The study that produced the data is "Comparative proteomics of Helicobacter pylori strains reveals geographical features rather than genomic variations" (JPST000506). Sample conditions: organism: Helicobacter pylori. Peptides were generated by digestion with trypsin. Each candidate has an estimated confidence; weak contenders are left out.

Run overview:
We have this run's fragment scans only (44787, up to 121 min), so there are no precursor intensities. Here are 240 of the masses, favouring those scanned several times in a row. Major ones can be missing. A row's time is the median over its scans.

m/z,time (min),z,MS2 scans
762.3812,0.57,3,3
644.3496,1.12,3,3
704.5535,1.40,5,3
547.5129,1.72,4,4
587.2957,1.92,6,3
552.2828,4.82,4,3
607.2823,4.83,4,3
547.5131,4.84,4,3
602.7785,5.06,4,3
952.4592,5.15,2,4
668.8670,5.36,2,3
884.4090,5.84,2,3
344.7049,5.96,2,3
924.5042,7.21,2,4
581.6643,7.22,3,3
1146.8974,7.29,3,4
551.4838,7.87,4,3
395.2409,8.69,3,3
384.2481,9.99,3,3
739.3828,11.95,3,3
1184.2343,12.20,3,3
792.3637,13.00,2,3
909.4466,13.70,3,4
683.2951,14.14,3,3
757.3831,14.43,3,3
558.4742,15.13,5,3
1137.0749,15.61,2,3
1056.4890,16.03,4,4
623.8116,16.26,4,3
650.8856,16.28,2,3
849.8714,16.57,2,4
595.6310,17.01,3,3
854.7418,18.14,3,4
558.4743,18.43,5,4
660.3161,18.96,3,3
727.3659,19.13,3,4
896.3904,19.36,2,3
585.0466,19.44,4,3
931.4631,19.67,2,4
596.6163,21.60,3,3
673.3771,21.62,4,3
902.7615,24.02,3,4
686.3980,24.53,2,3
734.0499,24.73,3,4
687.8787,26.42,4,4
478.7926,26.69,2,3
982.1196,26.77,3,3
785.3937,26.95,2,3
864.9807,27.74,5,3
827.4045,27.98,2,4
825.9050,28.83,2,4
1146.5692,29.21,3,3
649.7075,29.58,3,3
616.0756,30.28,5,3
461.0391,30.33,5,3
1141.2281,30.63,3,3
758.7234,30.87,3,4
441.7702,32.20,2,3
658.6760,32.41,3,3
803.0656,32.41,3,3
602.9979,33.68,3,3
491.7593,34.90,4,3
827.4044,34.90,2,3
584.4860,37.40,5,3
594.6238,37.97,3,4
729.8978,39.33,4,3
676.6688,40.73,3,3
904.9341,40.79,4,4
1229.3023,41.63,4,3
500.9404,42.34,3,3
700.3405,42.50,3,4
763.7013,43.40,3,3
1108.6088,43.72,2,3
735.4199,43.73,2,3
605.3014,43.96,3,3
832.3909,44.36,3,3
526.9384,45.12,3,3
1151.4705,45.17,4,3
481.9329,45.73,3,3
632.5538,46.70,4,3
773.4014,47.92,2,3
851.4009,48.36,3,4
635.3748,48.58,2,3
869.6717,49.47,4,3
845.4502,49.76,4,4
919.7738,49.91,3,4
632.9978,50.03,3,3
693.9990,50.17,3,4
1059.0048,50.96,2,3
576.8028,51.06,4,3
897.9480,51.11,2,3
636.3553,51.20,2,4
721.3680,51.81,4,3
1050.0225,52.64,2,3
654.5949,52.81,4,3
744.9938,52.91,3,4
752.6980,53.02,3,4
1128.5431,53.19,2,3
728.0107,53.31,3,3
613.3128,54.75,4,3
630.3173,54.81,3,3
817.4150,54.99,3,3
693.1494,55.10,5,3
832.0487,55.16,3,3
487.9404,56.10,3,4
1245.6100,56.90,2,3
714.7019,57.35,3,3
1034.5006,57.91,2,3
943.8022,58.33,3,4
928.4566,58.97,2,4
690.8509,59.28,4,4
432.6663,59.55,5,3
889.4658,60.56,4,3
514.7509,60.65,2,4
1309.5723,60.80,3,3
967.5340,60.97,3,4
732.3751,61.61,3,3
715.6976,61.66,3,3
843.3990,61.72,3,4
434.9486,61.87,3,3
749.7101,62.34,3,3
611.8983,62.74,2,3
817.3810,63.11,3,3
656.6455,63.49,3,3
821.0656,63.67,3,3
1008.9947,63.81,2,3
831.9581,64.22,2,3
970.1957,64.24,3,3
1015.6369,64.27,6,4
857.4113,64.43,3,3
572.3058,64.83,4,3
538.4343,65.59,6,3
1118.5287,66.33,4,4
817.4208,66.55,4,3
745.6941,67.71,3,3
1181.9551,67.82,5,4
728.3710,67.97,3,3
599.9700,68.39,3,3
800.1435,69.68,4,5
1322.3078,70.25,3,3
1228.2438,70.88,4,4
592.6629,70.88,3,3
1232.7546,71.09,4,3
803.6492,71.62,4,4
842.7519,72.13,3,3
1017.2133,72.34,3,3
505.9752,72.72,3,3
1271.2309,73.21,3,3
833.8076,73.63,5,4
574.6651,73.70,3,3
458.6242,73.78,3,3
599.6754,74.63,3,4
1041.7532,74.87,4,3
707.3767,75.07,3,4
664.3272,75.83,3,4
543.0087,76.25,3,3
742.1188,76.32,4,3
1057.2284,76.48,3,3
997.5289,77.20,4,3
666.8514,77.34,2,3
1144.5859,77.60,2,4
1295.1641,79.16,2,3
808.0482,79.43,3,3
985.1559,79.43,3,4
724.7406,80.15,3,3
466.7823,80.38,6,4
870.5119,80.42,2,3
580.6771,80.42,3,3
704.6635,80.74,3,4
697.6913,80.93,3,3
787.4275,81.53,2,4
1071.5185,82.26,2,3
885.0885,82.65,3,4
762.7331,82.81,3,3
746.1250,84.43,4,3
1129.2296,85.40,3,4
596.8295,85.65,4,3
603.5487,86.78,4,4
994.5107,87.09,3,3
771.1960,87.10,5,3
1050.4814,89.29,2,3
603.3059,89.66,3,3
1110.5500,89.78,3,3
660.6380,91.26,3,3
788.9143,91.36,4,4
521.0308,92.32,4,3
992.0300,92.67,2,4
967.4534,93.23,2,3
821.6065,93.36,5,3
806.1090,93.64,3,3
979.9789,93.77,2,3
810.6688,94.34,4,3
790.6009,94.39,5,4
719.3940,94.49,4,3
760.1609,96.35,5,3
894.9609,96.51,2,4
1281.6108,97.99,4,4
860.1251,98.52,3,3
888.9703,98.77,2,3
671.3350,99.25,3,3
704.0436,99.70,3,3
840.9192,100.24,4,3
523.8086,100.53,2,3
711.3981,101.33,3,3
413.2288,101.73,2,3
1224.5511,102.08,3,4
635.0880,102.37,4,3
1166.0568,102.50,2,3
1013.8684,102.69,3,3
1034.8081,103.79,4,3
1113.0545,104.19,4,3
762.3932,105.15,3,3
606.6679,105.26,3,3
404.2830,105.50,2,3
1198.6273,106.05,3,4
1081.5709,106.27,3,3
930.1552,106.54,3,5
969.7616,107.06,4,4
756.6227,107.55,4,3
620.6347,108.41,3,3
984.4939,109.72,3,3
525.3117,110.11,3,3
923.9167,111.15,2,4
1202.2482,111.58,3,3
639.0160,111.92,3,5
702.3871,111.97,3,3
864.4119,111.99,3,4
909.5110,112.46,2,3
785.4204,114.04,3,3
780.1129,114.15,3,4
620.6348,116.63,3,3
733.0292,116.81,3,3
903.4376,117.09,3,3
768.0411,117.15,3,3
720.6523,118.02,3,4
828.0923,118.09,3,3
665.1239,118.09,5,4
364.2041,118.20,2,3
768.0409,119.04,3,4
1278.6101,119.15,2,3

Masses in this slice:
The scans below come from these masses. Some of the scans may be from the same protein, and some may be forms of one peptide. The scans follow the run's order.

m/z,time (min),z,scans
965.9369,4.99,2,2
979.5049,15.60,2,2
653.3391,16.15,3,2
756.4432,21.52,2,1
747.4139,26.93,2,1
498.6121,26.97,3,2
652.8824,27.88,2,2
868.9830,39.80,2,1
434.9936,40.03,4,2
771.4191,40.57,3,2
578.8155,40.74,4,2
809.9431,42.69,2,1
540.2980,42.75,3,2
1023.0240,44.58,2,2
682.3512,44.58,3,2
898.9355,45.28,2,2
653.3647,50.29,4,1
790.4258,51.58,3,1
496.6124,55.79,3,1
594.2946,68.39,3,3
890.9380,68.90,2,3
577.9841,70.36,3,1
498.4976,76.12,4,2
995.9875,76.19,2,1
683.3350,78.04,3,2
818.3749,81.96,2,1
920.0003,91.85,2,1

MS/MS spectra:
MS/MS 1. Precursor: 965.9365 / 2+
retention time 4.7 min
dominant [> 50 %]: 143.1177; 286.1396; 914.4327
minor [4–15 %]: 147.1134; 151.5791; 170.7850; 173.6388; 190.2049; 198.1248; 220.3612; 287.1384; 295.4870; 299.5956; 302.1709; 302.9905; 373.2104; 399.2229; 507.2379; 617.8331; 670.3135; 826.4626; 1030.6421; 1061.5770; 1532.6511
Proposed peptide: no confident match

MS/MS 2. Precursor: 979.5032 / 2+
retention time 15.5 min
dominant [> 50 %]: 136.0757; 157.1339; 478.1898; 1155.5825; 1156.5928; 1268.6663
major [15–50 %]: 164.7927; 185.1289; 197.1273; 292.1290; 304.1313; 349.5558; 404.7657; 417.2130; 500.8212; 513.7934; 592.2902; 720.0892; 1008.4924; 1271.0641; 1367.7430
Proposed peptide: EGYQIVLFGDINHPEVK 90%
From: 4-hydroxy-3-methylbut-2-enyl diphosphate reductase (ispH, P65185)
Ions assigned:
* 1268.6663 = y11
* 136.0757 = imm. Y
* 1156.5928 = y10 13C
* 1155.5825 = y10
* 478.1898 = b4
* 1367.7430 = y12
* 1008.4924 = y9
* 592.2902 = y5-NH3
* 292.1290 = internal YQ

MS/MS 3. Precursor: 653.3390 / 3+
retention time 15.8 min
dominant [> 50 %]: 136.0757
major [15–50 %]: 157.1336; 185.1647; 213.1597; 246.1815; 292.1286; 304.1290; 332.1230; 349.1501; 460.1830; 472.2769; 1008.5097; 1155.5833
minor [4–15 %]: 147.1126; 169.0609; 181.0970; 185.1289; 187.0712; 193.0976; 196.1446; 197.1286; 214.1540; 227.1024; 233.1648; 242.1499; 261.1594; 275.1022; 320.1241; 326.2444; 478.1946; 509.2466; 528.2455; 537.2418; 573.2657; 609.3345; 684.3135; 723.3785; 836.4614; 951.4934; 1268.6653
The same neutral mass as scan 2, at another charge and at about the same time. Recurring here: that scan's b4, y9, y10 and y11.
Proposed peptide: EGYQIVLFGDINHPEVK 99%
From: 4-hydroxy-3-methylbut-2-enyl diphosphate reductase (ispH, P65185)
Ions assigned:
* 136.0757 = imm. Y
* 472.2769 = y4
* 1008.5097 = y9
* 1155.5833 = y10
* 185.1647 = internal IV-CO
* 460.1830 = b4-H2O
* 213.1597 = internal IV
* 292.1286 = internal YQ
* 349.1501 = internal GYQ
* 332.1230 = b3-H2O
* 246.1815 = y2
* 233.1648 = internal LF-CO
* 1268.6653 = y11
* 147.1126 = y1
* 723.3785 = y6
* 214.1540 = internal QI-CO
* 573.2657 = b5-H2O
* 836.4614 = y7
* 609.3345 = y5
* 187.0712 = b2
* 320.1241 = internal FGD
* 169.0609 = b2-H2O
* 478.1946 = b4
* 242.1499 = internal QI
* 951.4934 = y8
* 261.1594 = internal LF
* 227.1024 = internal PE
* 326.2444 = internal IVL

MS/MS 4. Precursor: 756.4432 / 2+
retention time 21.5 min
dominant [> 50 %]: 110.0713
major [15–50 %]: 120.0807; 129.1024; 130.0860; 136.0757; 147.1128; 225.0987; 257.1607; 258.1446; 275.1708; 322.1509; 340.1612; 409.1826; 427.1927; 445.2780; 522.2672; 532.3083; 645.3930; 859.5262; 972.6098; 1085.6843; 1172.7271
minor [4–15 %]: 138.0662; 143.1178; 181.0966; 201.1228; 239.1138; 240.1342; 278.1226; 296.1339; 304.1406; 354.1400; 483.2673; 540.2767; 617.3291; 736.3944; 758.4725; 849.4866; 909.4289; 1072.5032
Proposed peptide: TTHSILTLLSGIQK 99%
From: Methionine import ATP-binding protein MetN (metN, O26096)
Ions assigned:
* 110.0713 = imm. H
* 972.6098 = y9
* 258.1446 = y2-NH3
* 1172.7271 = y11
* 129.1024 = y1-H2O
* 340.1612 = b3
* 859.5262 = y8
* 225.0987 = internal HS
* 532.3083 = y5
* 427.1927 = b4
* 522.2672 = b5-H2O
* 147.1128 = y1
* 409.1826 = b4-H2O
* 322.1509 = b3-H2O
* 275.1708 = y2
* 130.0860 = y1-NH3
* 1085.6843 = y10
* 645.3930 = y6
* 445.2780 = y4
* 257.1607 = y2-H2O
* 849.4866 = b8-H2O
* 201.1228 = internal SI
* 758.4725 = y7
* 736.3944 = b7-H2O
* 540.2767 = b5
* 239.1138 = internal TH

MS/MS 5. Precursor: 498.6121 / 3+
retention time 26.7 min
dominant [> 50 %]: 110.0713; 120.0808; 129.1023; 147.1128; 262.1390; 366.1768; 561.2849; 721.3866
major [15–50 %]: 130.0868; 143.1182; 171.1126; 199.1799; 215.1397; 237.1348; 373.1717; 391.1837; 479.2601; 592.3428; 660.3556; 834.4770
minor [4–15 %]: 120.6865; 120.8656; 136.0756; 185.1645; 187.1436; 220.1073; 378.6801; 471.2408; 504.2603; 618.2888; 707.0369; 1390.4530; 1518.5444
Proposed peptide: VHELLELVGLEDK 99%
From: Methionine import ATP-binding protein MetN (metN, O26096)
Ions assigned:
* 561.2849 = y5
* 129.1023 = y1-H2O
* 110.0713 = imm. H
* 147.1128 = y1
* 366.1768 = b3
* 721.3866 = b6
* 262.1390 = y2
* 479.2601 = b4
* 660.3556 = y6
* 373.1717 = y3-H2O
* 143.1182 = internal GL-CO
* 592.3428 = b5
* 130.0868 = y1-NH3
* 237.1348 = b2
* 391.1837 = y3
* 171.1126 = internal GL
* 834.4770 = b7
* 504.2603 = y4

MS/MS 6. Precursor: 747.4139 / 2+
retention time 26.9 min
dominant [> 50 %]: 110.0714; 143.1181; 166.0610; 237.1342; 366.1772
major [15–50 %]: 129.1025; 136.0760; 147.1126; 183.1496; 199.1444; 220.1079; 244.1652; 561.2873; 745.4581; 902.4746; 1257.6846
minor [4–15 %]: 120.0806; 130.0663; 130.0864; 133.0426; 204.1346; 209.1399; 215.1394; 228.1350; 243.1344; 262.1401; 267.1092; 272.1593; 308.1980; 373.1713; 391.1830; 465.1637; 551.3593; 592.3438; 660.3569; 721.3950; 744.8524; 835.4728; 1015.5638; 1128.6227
The same neutral mass as scan 5, at another charge and at about the same time. The peaks in common include scan 5's b3, b5, b6, y1, y2, y3, y5 and y6.
Proposed peptide: VHELLELVGLEDK 99%
From: Methionine import ATP-binding protein MetN (metN, O26096)
Ions assigned:
* 237.1342 = b2
* 110.0714 = imm. H
* 366.1772 = b3
* 129.1025 = y1-H2O
* 147.1126 = y1
* 561.2873 = y5
* 1257.6846 = y11
* 902.4746 = y8
* 130.0864 = y1-NH3
* 267.1092 = internal HE
* 243.1344 = internal EL
* 373.1713 = y3-H2O
* 660.3569 = y6
* 215.1394 = internal EL-CO
* 1015.5638 = y9
* 262.1401 = y2
* 209.1399 = a2
* 721.3950 = b6
* 391.1830 = y3
* 592.3438 = b5

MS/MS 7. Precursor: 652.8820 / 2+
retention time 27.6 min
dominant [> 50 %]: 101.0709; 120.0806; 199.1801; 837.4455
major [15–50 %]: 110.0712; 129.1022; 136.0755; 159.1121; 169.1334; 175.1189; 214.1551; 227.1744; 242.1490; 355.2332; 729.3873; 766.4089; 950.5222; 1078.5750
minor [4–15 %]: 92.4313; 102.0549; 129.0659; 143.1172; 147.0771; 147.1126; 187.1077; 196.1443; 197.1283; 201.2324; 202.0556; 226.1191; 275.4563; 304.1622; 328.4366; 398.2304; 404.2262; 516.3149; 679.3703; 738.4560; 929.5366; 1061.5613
Proposed peptide: LLQIASYLVER 99%
From: 4-hydroxy-3-methylbut-2-enyl diphosphate reductase (ispH, P65185)
Ions assigned:
* 101.0709 = imm. Q
* 199.1801 = a2
* 837.4455 = y7
* 766.4089 = y6
* 227.1744 = b2
* 355.2332 = b3
* 950.5222 = y8
* 1078.5750 = y9
* 242.1490 = internal LQ
* 175.1189 = y1
* 214.1551 = internal LQ-CO
* 136.0755 = imm. Y
* 516.3149 = y4
* 102.0549 = imm. E
* 1061.5613 = y9-NH3
* 679.3703 = y5
* 304.1622 = y2

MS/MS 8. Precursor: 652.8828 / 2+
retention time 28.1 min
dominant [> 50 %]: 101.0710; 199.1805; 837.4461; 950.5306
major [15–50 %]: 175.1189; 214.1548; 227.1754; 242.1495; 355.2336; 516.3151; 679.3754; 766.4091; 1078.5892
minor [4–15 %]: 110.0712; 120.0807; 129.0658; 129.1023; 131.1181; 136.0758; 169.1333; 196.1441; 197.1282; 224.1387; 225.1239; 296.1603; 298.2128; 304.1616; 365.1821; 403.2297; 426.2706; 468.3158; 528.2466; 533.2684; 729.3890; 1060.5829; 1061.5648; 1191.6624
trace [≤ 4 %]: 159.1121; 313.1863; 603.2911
Same precursor as scan 7. The peaks in common include that scan's y1, y2, y4, y5, y6, y7, y8 and y9.
Proposed peptide: LLQIASYLVER 99%
From: 4-hydroxy-3-methylbut-2-enyl diphosphate reductase (ispH, P65185)
Ions assigned:
* 837.4461 = y7
* 101.0710 = imm. Q
* 199.1805 = a2
* 950.5306 = y8
* 766.4091 = y6
* 355.2336 = b3
* 1078.5892 = y9
* 227.1754 = b2
* 242.1495 = internal LQ
* 175.1189 = y1
* 214.1548 = internal LQ-CO
* 679.3754 = y5
* 516.3151 = y4
* 1061.5648 = y9-NH3
* 403.2297 = y3
* 304.1616 = y2
* 136.0758 = imm. Y
* 426.2706 = internal LQIA
* 468.3158 = b4
* 1060.5829 = y9-H2O
* 1191.6624 = y10
* 313.1863 = internal QIA

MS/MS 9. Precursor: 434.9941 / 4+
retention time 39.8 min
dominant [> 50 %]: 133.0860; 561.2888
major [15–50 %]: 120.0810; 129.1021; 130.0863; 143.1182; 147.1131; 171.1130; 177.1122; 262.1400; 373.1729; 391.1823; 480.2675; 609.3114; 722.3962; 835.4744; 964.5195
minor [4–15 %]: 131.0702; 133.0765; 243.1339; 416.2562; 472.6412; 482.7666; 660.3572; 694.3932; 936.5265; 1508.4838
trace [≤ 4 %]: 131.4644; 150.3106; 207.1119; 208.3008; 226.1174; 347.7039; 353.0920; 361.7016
Against scan 5, this peptide measures about 243.13 Da heavier. The peaks in common include that scan's y1, y2, y3, y5 and y6. Moved by the same mass: that scan's b2 to 480.2675 (b4 here), b3 to 609.3114 (b5 here), b4 to 722.3962 (b6 here), b5 to 835.4744 (b7 here), b6 to 964.5195 (b8 here).
Proposed peptide: SRVHELLELVGLEDK 99%
From: Methionine import ATP-binding protein MetN (metN, O26096)
Ions assigned:
* 561.2888 = y5
* 143.1182 = internal GL-CO
* 964.5195 = b8
* 373.1729 = y3-H2O
* 609.3114 = b5
* 722.3962 = b6
* 262.1400 = y2
* 129.1021 = y1-H2O
* 147.1131 = y1
* 391.1823 = y3
* 480.2675 = b4
* 171.1130 = internal GL
* 835.4744 = b7
* 130.0863 = y1-NH3
* 243.1339 = internal EL
* 660.3572 = y6
* 694.3932 = a6
* 936.5265 = a8
* 482.7666 = b8++
* 361.7016 = b6++

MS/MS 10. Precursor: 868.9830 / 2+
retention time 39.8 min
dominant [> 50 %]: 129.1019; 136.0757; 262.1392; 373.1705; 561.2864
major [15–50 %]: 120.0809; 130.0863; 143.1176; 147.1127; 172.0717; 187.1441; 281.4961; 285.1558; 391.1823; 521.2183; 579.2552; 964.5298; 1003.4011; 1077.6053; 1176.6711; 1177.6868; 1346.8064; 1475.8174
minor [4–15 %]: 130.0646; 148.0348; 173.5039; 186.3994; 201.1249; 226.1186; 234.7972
The same neutral mass as scan 9, in a different charge state and at about the same time. Shared peaks include scan 9's y1, y2, y3 and y5.
Proposed peptide: SRVHELLELVGLEDK 90%
From: Methionine import ATP-binding protein MetN (metN, O26096)
Ions assigned:
* 262.1392 = y2
* 561.2864 = y5
* 129.1019 = y1-H2O
* 373.1705 = y3-H2O
* 147.1127 = y1
* 1177.6868 = b10 13C
* 1176.6711 = b10
* 391.1823 = y3
* 1475.8174 = b13
* 1077.6053 = b9
* 130.0863 = y1-NH3

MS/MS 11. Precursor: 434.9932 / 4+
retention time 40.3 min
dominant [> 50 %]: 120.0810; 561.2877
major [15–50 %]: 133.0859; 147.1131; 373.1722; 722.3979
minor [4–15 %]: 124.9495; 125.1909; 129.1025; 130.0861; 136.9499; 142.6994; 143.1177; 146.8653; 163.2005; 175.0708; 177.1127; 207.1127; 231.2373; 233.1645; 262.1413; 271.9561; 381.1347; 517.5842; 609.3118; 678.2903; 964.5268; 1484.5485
The same precursor as scan 9. The peaks in common include scan 9's b5, b6, b8, y1, y2 and y5.
Proposed peptide: SRVHELLELVGLEDK 90%
From: Methionine import ATP-binding protein MetN (metN, O26096)
Ions assigned:
* 561.2877 = y5
* 147.1131 = y1
* 373.1722 = y3-H2O
* 722.3979 = b6
* 964.5268 = b8
* 609.3118 = b5
* 262.1413 = y2
* 129.1025 = y1-H2O
* 130.0861 = y1-NH3

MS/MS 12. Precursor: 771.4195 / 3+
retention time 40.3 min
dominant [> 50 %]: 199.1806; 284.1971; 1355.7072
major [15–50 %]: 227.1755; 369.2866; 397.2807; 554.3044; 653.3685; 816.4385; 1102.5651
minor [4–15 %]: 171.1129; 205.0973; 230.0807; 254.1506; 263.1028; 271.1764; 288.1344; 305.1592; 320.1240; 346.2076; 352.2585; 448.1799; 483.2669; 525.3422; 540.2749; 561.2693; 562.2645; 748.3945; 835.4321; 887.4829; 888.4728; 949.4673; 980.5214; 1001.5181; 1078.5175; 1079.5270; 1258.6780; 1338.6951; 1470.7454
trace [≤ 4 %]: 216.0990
Proposed peptide: ILGILGAGFDPGVTNAYVAHAQK 99%
From: Saccharopine dehydrogenase family protein (F7218_02925, A0A0M0MVJ3)
Ions assigned:
* 284.1971 = b3
* 199.1806 = a2
* 1355.7072 = y13
* 227.1755 = b2
* 369.2866 = a4
* 1102.5651 = y10
* 397.2807 = b4
* 554.3044 = y5
* 653.3685 = y6
* 816.4385 = y7
* 346.2076 = y3
* 483.2669 = y4
* 171.1129 = internal LG
* 1001.5181 = y9
* 320.1240 = internal GFD
* 1470.7454 = y14
* 887.4829 = y8
* 254.1506 = internal PGV
* 540.2749 = internal PGVTNA
* 205.0973 = internal GF
* 263.1028 = internal FD
* 888.4728 = y8 13C
* 216.0990 = internal TN
Probable co-eluting peptide: EWFENSPLFSER (2+), giving y6 748.3945, y7 835.4321, y8 949.4673, y9 1078.5175

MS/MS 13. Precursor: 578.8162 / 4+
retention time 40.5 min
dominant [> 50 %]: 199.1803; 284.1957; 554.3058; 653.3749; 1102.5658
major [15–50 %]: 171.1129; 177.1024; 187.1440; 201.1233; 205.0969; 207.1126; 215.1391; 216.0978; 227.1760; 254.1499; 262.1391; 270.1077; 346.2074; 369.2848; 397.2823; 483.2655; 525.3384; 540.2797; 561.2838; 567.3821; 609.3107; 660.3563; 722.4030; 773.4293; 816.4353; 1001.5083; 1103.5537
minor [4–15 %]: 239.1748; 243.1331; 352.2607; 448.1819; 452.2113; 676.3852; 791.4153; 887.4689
The same neutral mass as scan 12, in a different charge state and at about the same time. Shared peaks include that scan's y3, y4, y5, y6, y7, y8, y9 and y10.
Proposed peptide: ILGILGAGFDPGVTNAYVAHAQK 99%
From: Saccharopine dehydrogenase family protein (F7218_02925, A0A0M0MVJ3)
Ions assigned:
* 284.1957 = b3
* 199.1803 = a2
* 1102.5658 = y10
* 554.3058 = y5
* 653.3749 = y6
* 177.1024 = internal GF-CO
* 254.1499 = internal PGV
* 171.1129 = internal LG
* 397.2823 = b4
* 816.4353 = y7
* 227.1760 = b2
* 540.2797 = internal PGVTNA
* 346.2074 = y3
* 567.3821 = b6
* 1103.5537 = y10 13C
* 1001.5083 = y9
* 270.1077 = internal DPG
* 369.2848 = a4
* 205.0969 = internal GF
* 483.2655 = y4
* 201.1233 = internal VT
* 216.0978 = internal TN
* 887.4689 = y8

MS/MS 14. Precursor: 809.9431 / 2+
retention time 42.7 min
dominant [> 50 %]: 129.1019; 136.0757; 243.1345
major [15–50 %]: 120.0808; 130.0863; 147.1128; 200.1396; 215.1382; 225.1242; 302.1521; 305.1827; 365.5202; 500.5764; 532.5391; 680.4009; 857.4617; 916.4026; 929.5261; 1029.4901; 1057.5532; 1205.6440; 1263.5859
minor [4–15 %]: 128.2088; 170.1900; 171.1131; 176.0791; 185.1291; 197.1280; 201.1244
Proposed peptide: IGMIFQHFNLLSAK 90%
From: Methionine import ATP-binding protein MetN (metN, O26096)
Ions assigned:
* 129.1019 = y1-H2O
* 120.0808 = imm. F
* 305.1827 = y3
* 302.1521 = b3
* 929.5261 = y8
* 130.0863 = y1-NH3
* 147.1128 = y1
* 200.1396 = y2-H2O
* 201.1244 = y2-NH3
* 171.1131 = b2

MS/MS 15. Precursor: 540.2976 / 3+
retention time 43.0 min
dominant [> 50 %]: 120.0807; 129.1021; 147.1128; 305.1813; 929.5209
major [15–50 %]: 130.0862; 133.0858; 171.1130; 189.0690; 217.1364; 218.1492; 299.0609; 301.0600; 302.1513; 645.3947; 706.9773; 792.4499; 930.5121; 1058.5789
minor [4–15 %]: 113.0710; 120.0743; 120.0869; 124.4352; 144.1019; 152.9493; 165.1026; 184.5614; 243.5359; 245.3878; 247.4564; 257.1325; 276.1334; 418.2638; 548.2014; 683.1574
The same neutral mass as scan 14, in a different charge state and at about the same time. The peaks in common include that scan's b2, b3, y1, y3 and y8.
Proposed peptide: IGMIFQHFNLLSAK 99%
From: Methionine import ATP-binding protein MetN (metN, O26096)
Ions assigned:
* 120.0807 = imm. F
* 305.1813 = y3
* 929.5209 = y8
* 147.1128 = y1
* 129.1021 = y1-H2O
* 302.1513 = b3
* 130.0862 = y1-NH3
* 171.1130 = b2
* 792.4499 = y7
* 218.1492 = y2
* 189.0690 = internal GM
* 930.5121 = y8 13C
* 645.3947 = y6
* 418.2638 = y4
* 276.1334 = internal FQ

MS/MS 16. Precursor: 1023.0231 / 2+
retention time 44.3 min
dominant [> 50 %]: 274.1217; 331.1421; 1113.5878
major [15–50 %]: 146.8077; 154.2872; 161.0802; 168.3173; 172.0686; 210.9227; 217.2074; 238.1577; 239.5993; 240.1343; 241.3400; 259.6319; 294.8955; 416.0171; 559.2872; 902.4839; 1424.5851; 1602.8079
Proposed peptide: LC(cam)GITAGASTPDWIIENVK 60%
From: 4-hydroxy-3-methylbut-2-enyl diphosphate reductase (ispH, P65185), if the peptide is right
Ions assigned:
* 274.1217 = b2
* 1113.5878 = y9
* 331.1421 = b3

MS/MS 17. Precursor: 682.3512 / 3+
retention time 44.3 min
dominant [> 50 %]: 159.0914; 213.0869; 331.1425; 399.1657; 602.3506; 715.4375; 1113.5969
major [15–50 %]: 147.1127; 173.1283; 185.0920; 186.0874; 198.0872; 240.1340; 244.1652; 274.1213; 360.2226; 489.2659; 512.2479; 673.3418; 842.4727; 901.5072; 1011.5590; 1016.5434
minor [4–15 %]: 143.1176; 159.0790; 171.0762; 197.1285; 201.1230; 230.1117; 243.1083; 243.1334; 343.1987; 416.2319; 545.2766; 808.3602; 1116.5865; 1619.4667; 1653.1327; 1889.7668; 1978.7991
Proposed peptide: LC(cam)GITAGASTPDWIIENVK 99%
From: 4-hydroxy-3-methylbut-2-enyl diphosphate reductase (ispH, P65185)
Ions assigned:
* 1113.5969 = y9
* 159.0914 = imm. W
* 602.3506 = y5
* 331.1425 = b3
* 213.0869 = internal PD
* 715.4375 = y6
* 399.1657 = internal PDW
* 901.5072 = y7
* 274.1213 = b2
* 489.2659 = y4
* 1016.5434 = y8
* 360.2226 = y3
* 185.0920 = internal PD-CO
* 147.1127 = y1
* 673.3418 = b7
* 512.2479 = internal PDWI
* 243.1334 = internal IE
* 343.1987 = y3-NH3
* 545.2766 = b5
* 159.0790 = internal AS
* 230.1117 = internal TAG

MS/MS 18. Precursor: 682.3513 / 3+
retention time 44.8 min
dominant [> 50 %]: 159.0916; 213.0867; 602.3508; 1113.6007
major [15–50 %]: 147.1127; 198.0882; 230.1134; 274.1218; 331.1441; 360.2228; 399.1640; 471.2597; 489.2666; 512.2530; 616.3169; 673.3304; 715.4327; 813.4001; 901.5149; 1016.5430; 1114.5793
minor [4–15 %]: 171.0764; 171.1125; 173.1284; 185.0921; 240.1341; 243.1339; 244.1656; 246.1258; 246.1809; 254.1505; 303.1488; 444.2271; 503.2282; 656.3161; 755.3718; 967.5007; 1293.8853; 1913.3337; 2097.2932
The same precursor as scan 17. Shared peaks include scan 17's y1, y3, y4, y5, y6, y7, y8 and y9.
Proposed peptide: LC(cam)GITAGASTPDWIIENVK 99%
From: 4-hydroxy-3-methylbut-2-enyl diphosphate reductase (ispH, P65185)
Ions assigned:
* 602.3508 = y5
* 1113.6007 = y9
* 159.0916 = imm. W
* 213.0867 = internal PD
* 331.1441 = b3
* 489.2666 = y4
* 399.1640 = internal PDW
* 715.4327 = y6
* 901.5149 = y7
* 274.1218 = b2
* 1016.5430 = y8
* 360.2228 = y3
* 471.2597 = y4-H2O
* 512.2530 = internal PDWI
* 147.1127 = y1
* 673.3304 = b7
* 230.1134 = internal TAG
* 813.4001 = b9-H2O
* 616.3169 = b6
* 246.1258 = a2
* 444.2271 = b4
* 185.0921 = internal PD-CO
* 303.1488 = a3
* 243.1339 = internal IE
* 246.1809 = y2
* 171.1125 = internal GI

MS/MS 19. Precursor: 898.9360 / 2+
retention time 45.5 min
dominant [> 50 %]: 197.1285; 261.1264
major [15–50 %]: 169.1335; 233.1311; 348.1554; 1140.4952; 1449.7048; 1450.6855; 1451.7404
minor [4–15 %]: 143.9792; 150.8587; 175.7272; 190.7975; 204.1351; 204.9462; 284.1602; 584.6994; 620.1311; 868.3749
Proposed peptide: M(ox)LSPVIDELASEYEGK 90%
From: Thioredoxin (trxA, P66928)
Ions assigned:
* 261.1264 = b2
* 197.1285 = b2-CH4SO
* 348.1554 = b3
* 1449.7048 = y13
* 233.1311 = a2
* 1450.6855 = y13 13C
* 1140.4952 = y10
* 284.1602 = b3-CH4SO
* 204.1351 = y2

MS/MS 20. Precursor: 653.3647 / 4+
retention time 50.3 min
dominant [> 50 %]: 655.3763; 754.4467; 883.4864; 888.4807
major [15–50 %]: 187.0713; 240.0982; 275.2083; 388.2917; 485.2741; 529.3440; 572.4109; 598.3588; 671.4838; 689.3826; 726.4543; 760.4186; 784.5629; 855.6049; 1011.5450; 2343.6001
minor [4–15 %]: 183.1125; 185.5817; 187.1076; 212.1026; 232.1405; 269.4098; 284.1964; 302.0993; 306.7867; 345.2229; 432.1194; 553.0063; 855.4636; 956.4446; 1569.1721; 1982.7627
Proposed peptide: KGLGEIGVEQVDADDTQALVALIKK 99%
From: Saccharopine dehydrogenase family protein (F7218_02925, A0A0M0MVJ3)
Ions assigned:
* 655.3763 = b7
* 754.4467 = b8
* 883.4864 = b9
* 1011.5450 = b10
* 275.2083 = y2
* 572.4109 = y5
* 855.6049 = y8
* 671.4838 = y6
* 598.3588 = b6
* 485.2741 = b5
* 187.0713 = internal GE
* 784.5629 = y7
* 388.2917 = y3
* 726.4543 = a8
* 855.4636 = y16-H2O++
* 284.1964 = internal ALV
* 302.0993 = internal DAD

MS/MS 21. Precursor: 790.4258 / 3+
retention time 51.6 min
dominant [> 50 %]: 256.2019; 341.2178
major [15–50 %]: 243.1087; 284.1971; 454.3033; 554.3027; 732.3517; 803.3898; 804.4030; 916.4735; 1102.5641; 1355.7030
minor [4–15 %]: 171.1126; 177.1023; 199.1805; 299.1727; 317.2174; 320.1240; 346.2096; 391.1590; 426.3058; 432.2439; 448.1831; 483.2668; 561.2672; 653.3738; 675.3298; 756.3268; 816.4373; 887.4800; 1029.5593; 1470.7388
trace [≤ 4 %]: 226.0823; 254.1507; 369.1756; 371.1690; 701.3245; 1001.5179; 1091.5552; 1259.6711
Compared with scan 12, this peptide measures about 57.02 Da heavier. The peaks in common include that scan's y5, y6, y7, y8, y9, y10, y13 and y14. Moved by the same mass: scan 12's b2 to 284.1971, b3 to 341.2178, b4 to 454.3033.
Proposed peptide: (cam)-ILGILGAGFDPGVTNAYVAHAQK 90%
From: Saccharopine dehydrogenase family protein (F7218_02925, A0A0M0MVJ3)
Ions assigned:
* 341.2178 = b3
* 256.2019 = a2
* 1355.7030 = y13
* 284.1971 = b2
* 454.3033 = b4
* 1102.5641 = y10
* 554.3027 = y5
* 653.3738 = y6
* 483.2668 = y4
* 426.3058 = a4
* 816.4373 = y7
* 320.1240 = internal GFD
* 1470.7388 = y14
* 346.2096 = y3
* 887.4800 = y8
* 391.1590 = internal AGFD
* 171.1126 = b1
* 299.1727 = internal LGAG
* 1001.5179 = y9
* 369.1756 = internal DPGV
* 1091.5552 = y22-NH3++
* 254.1507 = internal PGV

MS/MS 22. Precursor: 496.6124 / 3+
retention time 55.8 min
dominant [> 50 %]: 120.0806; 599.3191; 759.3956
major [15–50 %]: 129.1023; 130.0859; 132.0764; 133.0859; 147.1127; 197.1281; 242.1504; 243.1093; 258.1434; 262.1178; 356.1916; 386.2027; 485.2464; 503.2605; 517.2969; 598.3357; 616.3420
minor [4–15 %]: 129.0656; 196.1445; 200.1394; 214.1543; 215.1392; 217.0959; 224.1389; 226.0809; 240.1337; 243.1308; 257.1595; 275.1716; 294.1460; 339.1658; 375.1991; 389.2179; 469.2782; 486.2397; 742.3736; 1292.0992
Proposed peptide: QLFNLINQLEQK 99%
From: a variant or close relative of R4 protein (RGC53_06980, A0AAW8XEC0)
Ions assigned:
* 120.0806 = imm. F
* 759.3956 = y6
* 599.3191 = b5-NH3
* 243.1093 = internal NQ
* 262.1178 = internal FN
* 258.1434 = y2-NH3
* 129.1023 = y1-H2O
* 386.2027 = y3-H2O
* 485.2464 = b4-H2O
* 503.2605 = b4
* 616.3420 = b5
* 598.3357 = b5-H2O
* 242.1504 = b2
* 147.1127 = y1
* 517.2969 = y4
* 130.0859 = y1-NH3
* 356.1916 = internal INQ
* 275.1716 = y2
* 486.2397 = b4-NH3
* 375.1991 = internal LFN
* 389.2179 = b3
* 224.1389 = b2-H2O
* 214.1543 = a2
* 257.1595 = y2-H2O
* 243.1308 = internal LE
* 469.2782 = internal LINQ
* 742.3736 = y6-NH3
* 215.1392 = internal LE-CO

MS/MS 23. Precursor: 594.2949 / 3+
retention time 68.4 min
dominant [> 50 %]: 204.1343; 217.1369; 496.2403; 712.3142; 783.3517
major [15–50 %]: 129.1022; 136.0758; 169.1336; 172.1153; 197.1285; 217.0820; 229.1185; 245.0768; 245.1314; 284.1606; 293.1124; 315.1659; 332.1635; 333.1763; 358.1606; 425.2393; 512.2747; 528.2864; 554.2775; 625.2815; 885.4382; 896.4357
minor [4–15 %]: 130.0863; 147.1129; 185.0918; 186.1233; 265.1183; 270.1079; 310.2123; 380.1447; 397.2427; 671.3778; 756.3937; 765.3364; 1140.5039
Relative to scan 19, this peptide measures about 15.99 Da lighter. Recurring here: that scan's y2 and y10. Shifted by that mass: scan 19's b2 to 245.1314, b3 to 332.1635.
Proposed peptide: MLSPVIDELASEYEGK 99%
From: Thioredoxin (trxA, P66928)
Ions assigned:
* 783.3517 = y7
* 712.3142 = y6
* 217.1369 = a2
* 204.1343 = y2
* 496.2403 = y4
* 425.2393 = internal PVID
* 245.0768 = internal DE
* 197.1285 = internal PV
* 528.2864 = b5
* 169.1336 = internal PV-CO
* 284.1606 = internal SPV
* 315.1659 = y3-H2O
* 333.1763 = y3
* 245.1314 = b2
* 217.0820 = internal SE
* 885.4382 = b8
* 625.2815 = y5
* 136.0758 = imm. Y
* 129.1022 = y1-H2O
* 229.1185 = internal ID
* 896.4357 = y8
* 293.1124 = internal EY
* 332.1635 = b3
* 358.1606 = internal IDE
* 554.2775 = internal PVIDE
* 756.3937 = b7
* 310.2123 = internal PVI
* 185.0918 = internal SP
* 1140.5039 = y10
* 765.3364 = y7-H2O
* 397.2427 = internal LSPV
* 147.1129 = y1
* 265.1183 = internal EY-CO
* 380.1447 = internal SEY
* 130.0863 = y1-NH3
* 186.1233 = y2-H2O

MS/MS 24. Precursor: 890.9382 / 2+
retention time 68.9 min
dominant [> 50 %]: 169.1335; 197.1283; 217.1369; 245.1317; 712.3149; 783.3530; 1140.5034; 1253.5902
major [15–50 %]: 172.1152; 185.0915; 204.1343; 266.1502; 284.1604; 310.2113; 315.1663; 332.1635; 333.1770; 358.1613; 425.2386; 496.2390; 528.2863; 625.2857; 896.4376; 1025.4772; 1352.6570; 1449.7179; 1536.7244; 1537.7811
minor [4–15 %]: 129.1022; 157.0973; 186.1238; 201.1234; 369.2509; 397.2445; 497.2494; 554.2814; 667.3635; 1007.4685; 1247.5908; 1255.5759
Same neutral mass as scan 23, at another charge. The peaks in common include scan 23's y2, y3, y4, y5, y6, y7, y8 and y10.
Proposed peptide: MLSPVIDELASEYEGK 99%
From: Thioredoxin (trxA, P66928)
Ions assigned:
* 217.1369 = a2
* 1140.5034 = y10
* 1253.5902 = y11
* 197.1283 = internal PV
* 169.1335 = internal PV-CO
* 245.1317 = b2
* 783.3530 = y7
* 712.3149 = y6
* 284.1604 = internal SPV
* 204.1343 = y2
* 1449.7179 = y13
* 496.2390 = y4
* 332.1635 = b3
* 896.4376 = y8
* 1025.4772 = y9
* 425.2386 = internal PVID
* 185.0915 = internal SP
* 333.1770 = y3
* 266.1502 = internal SPV-H2O
* 1352.6570 = y12
* 310.2113 = internal PVI
* 315.1663 = y3-H2O
* 358.1613 = internal IDE
* 528.2863 = b5
* 625.2857 = y5
* 157.0973 = internal SP-CO
* 397.2445 = internal LSPV
* 554.2814 = internal PVIDE
* 201.1234 = internal LS
* 129.1022 = y1-H2O
* 186.1238 = y2-H2O
* 1007.4685 = y9-H2O
* 667.3635 = internal PVIDEL
* 497.2494 = y4 13C

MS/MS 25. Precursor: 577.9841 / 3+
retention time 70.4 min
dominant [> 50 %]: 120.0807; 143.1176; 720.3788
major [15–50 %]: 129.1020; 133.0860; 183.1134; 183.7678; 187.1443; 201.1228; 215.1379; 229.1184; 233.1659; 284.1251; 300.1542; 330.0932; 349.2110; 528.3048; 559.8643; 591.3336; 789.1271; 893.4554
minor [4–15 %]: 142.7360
Proposed peptide: IDVSIISGNIEELTTK 90%
From: Methionine import ATP-binding protein MetN (metN, O26096)
Ions assigned:
* 720.3788 = y6
* 201.1228 = a2
* 229.1184 = b2
* 129.1020 = y1-H2O
* 591.3336 = y5
* 349.2110 = y3
* 528.3048 = b5

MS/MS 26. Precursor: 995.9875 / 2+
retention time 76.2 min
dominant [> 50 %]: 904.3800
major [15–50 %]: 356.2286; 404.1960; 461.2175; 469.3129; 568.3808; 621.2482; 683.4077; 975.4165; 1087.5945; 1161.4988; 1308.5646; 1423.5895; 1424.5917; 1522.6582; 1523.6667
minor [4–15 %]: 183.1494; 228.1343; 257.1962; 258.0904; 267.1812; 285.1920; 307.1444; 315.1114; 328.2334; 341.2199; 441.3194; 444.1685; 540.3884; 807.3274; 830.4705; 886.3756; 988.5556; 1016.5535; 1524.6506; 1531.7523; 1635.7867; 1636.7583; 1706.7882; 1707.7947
Proposed peptide: KGVALVDFWAPWC(cam)GPC(cam)K 99%
From: Thioredoxin (trxA, P66928)
Ions assigned:
* 904.3800 = y7
* 975.4165 = y8
* 461.2175 = y4
* 621.2482 = y5
* 469.3129 = b5
* 1424.5917 = y11 13C
* 1423.5895 = y11
* 568.3808 = b6
* 356.2286 = b4
* 404.1960 = y3
* 1523.6667 = y12 13C
* 1087.5945 = b10
* 683.4077 = b7
* 1522.6582 = y12
* 1161.4988 = y9
* 1308.5646 = y10
* 285.1920 = b3
* 441.3194 = a5
* 228.1343 = internal GVA
* 1016.5535 = b9
* 830.4705 = b8
* 1524.6506 = y12 13C2
* 540.3884 = a6
* 341.2199 = internal GVAL
* 315.1114 = internal C(cam)GP
* 807.3274 = y6
* 267.1812 = b3-H2O
* 444.1685 = internal PWC(cam)
* 307.1444 = y2
* 258.0904 = internal PC(cam)
* 328.2334 = a4
* 1707.7947 = y14 13C
* 988.5556 = a9
* 257.1962 = a3
* 1706.7882 = y14

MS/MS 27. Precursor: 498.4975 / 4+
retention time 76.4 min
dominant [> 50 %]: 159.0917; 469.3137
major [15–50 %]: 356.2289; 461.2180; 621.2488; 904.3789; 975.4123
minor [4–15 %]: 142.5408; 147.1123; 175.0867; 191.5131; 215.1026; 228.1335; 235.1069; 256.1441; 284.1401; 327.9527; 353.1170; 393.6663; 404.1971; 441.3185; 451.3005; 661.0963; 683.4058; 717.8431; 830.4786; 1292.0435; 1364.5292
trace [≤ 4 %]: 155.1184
Same neutral mass as scan 26, in a different charge state and at about the same time. The peaks in common include that scan's b5, b7, b8, y3, y4, y5, y7 and y8.
Proposed peptide: KGVALVDFWAPWC(cam)GPC(cam)K 99%
From: Thioredoxin (trxA, P66928)
Ions assigned:
* 159.0917 = imm. W
* 469.3137 = b5
* 461.2180 = y4
* 621.2488 = y5
* 904.3789 = y7
* 356.2289 = b4
* 975.4123 = y8
* 256.1441 = internal PW-CO
* 830.4786 = b8
* 404.1971 = y3
* 441.3185 = a5
* 284.1401 = internal PW
* 683.4058 = b7
* 451.3005 = b5-H2O
* 228.1335 = internal GVA
* 215.1026 = internal VD
* 147.1123 = y1

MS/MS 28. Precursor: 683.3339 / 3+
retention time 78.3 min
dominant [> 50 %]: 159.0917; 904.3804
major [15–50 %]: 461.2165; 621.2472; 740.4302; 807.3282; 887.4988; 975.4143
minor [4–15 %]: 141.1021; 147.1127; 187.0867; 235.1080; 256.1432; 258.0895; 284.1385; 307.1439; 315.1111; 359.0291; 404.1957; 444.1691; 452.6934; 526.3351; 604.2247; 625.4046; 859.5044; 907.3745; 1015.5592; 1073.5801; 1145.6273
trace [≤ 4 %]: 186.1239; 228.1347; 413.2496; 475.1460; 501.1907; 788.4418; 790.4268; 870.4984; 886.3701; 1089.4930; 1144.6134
Against scan 27, the neutral mass is about 57.02 Da heavier. Recurring here: that scan's y1, y3, y4, y5, y7 and y8. Shifted by that mass: that scan's b4 to 413.2496, b5 to 526.3351, b7 to 740.4302, b8 to 887.4988.
Proposed peptide: (cam)-KGVALVDFWAPWC(cam)GPC(cam)K 60%; else K(cam)GVALVDFWAPWC(cam)GPC(cam)K 10%
Positional isomers that this scan does not fully resolve.
From: Thioredoxin (trxA, P66928), if the peptide is right
Ions assigned for the first candidate:
* 159.0917 = imm. W
* 904.3804 = y7
* 887.4988 = b8
* 621.2472 = y5
* 740.4302 = b7
* 461.2165 = y4
* 975.4143 = y8
* 807.3282 = y6
* 404.1957 = y3
* 284.1385 = internal PW
* 625.4046 = b6
* 256.1432 = internal PW-CO
* 526.3351 = b5
* 444.1691 = internal PWC(cam)
* 452.6934 = y7++
* 315.1111 = internal C(cam)GP
* 307.1439 = y2
* 1073.5801 = b9
* 1145.6273 = b10 13C
* 604.2247 = y5-NH3
* 147.1127 = y1
* 258.0895 = internal PC(cam)
* 859.5044 = a8
* 1144.6134 = b10
* 228.1347 = internal GVA
* 413.2496 = b4
* 475.1460 = internal C(cam)GPC(cam)
* 501.1907 = internal PWC(cam)G
* 186.1239 = b1

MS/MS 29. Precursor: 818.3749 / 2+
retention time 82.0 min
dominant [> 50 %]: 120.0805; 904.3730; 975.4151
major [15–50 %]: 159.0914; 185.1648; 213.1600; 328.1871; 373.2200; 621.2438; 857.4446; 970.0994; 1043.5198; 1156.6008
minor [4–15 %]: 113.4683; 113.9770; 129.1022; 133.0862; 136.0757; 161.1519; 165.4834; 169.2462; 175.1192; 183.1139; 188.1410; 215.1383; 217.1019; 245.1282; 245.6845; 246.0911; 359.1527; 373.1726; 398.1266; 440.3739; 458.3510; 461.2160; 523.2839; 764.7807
Against scan 26, this peptide measures about 355.23 Da lighter. Shared peaks include that scan's y4, y5, y7 and y8. Shifted by that mass: that scan's b6 to 213.1600 (b2 here), b7 to 328.1871 (b3 here).
Proposed peptide: LVDFWAPWC(cam)GPC(cam)K 99%
From: Thioredoxin (trxA, P66928)
Ions assigned:
* 904.3730 = y7
* 975.4151 = y8
* 120.0805 = imm. F
* 185.1648 = a2
* 328.1871 = b3
* 621.2438 = y5
* 159.0914 = imm. W
* 213.1600 = b2
* 461.2160 = y4
* 129.1022 = y1-H2O

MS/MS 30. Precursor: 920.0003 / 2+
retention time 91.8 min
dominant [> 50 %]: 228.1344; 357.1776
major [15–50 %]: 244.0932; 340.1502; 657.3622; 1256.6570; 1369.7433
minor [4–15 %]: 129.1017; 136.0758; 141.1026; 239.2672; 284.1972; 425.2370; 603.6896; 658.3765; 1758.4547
Proposed peptide: LNEILDSNAIVYYLAK 90%
From: Flagellar motor switch protein FliN (B0X64_01125, A0A083YFY6)
Ions assigned:
* 357.1776 = b3
* 228.1344 = b2
* 1256.6570 = y11
* 1369.7433 = y12
* 244.0932 = internal NE
* 657.3622 = y5
* 340.1502 = b3-NH3
* 136.0758 = imm. Y
* 129.1017 = y1-H2O
* 284.1972 = internal AIV
* 658.3765 = y5 13C

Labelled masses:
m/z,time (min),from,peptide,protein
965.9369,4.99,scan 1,not assigned,-
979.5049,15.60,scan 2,EGYQIVLFGDINHPEVK,ispH
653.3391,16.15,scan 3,EGYQIVLFGDINHPEVK,ispH
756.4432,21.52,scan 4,TTHSILTLLSGIQK,metN
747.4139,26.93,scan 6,VHELLELVGLEDK,metN
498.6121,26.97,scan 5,VHELLELVGLEDK,metN
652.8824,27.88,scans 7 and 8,LLQIASYLVER,ispH
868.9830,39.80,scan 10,SRVHELLELVGLEDK,metN
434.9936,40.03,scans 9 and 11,SRVHELLELVGLEDK,metN
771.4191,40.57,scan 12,ILGILGAGFDPGVTNAYVAHAQK,Saccharopine dehydrogenase family protein (A0A0M0MVJ3)
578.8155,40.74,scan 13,ILGILGAGFDPGVTNAYVAHAQK,Saccharopine dehydrogenase family protein (A0A0M0MVJ3)
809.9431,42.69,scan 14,IGMIFQHFNLLSAK,metN
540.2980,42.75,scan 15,IGMIFQHFNLLSAK,metN
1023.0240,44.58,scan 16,LC(cam)GITAGASTPDWIIENVK (uncertain),"ispH, if the peptide is right"
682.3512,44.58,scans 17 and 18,LC(cam)GITAGASTPDWIIENVK,ispH
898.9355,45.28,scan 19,M(ox)LSPVIDELASEYEGK,trxA
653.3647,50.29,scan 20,KGLGEIGVEQVDADDTQALVALIKK,Saccharopine dehydrogenase family protein (A0A0M0MVJ3)
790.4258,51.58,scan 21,(cam)-ILGILGAGFDPGVTNAYVAHAQK,Saccharopine dehydrogenase family protein (A0A0M0MVJ3)
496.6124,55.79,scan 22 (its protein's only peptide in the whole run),QLFNLINQLEQK,a variant or close relative of R4 protein (A0AAW8XEC0) (rests on one peptide)
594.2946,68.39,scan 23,MLSPVIDELASEYEGK,trxA
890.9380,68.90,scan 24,MLSPVIDELASEYEGK,trxA
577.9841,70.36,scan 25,IDVSIISGNIEELTTK,metN
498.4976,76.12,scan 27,KGVALVDFWAPWC(cam)GPC(cam)K,trxA
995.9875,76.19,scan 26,KGVALVDFWAPWC(cam)GPC(cam)K,trxA
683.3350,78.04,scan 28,(cam)-KGVALVDFWAPWC(cam)GPC(cam)K (uncertain),"trxA, if the peptide is right"
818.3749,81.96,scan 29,LVDFWAPWC(cam)GPC(cam)K,trxA
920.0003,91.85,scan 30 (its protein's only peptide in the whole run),LNEILDSNAIVYYLAK,Flagellar motor switch protein FliN (A0A083YFY6) (rests on one peptide)

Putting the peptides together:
- Scans 2, 3, 7, 8, 17 and 18: 3 peptides of 4-hydroxy-3-methylbut-2-enyl diphosphate reductase (ispH, P65185). These scans cover residues 108-124, 165-175 and 250-268 of its 274 residues. Scan 16 may belong here too.
- Scans 4, 5, 6, 9, 10, 11, 14, 15 and 25: 5 peptides of Methionine import ATP-binding protein MetN (metN, O26096). These scans cover residues 82-95, 117-131, 173-186 and 277-292 of its 327 residues.
- Scans 12, 13, 20 and 21: 2 peptides of Saccharopine dehydrogenase family protein (F7218_02925, A0A0M0MVJ3). These scans cover residues 50-74 and 134-156 of its 399 residues.
- Scans 19, 23, 24, 26, 27 and 29: 3 peptides of Thioredoxin (trxA, P66928). These scans cover residues 18-50 of its 106 residues. Scan 28 may belong here too.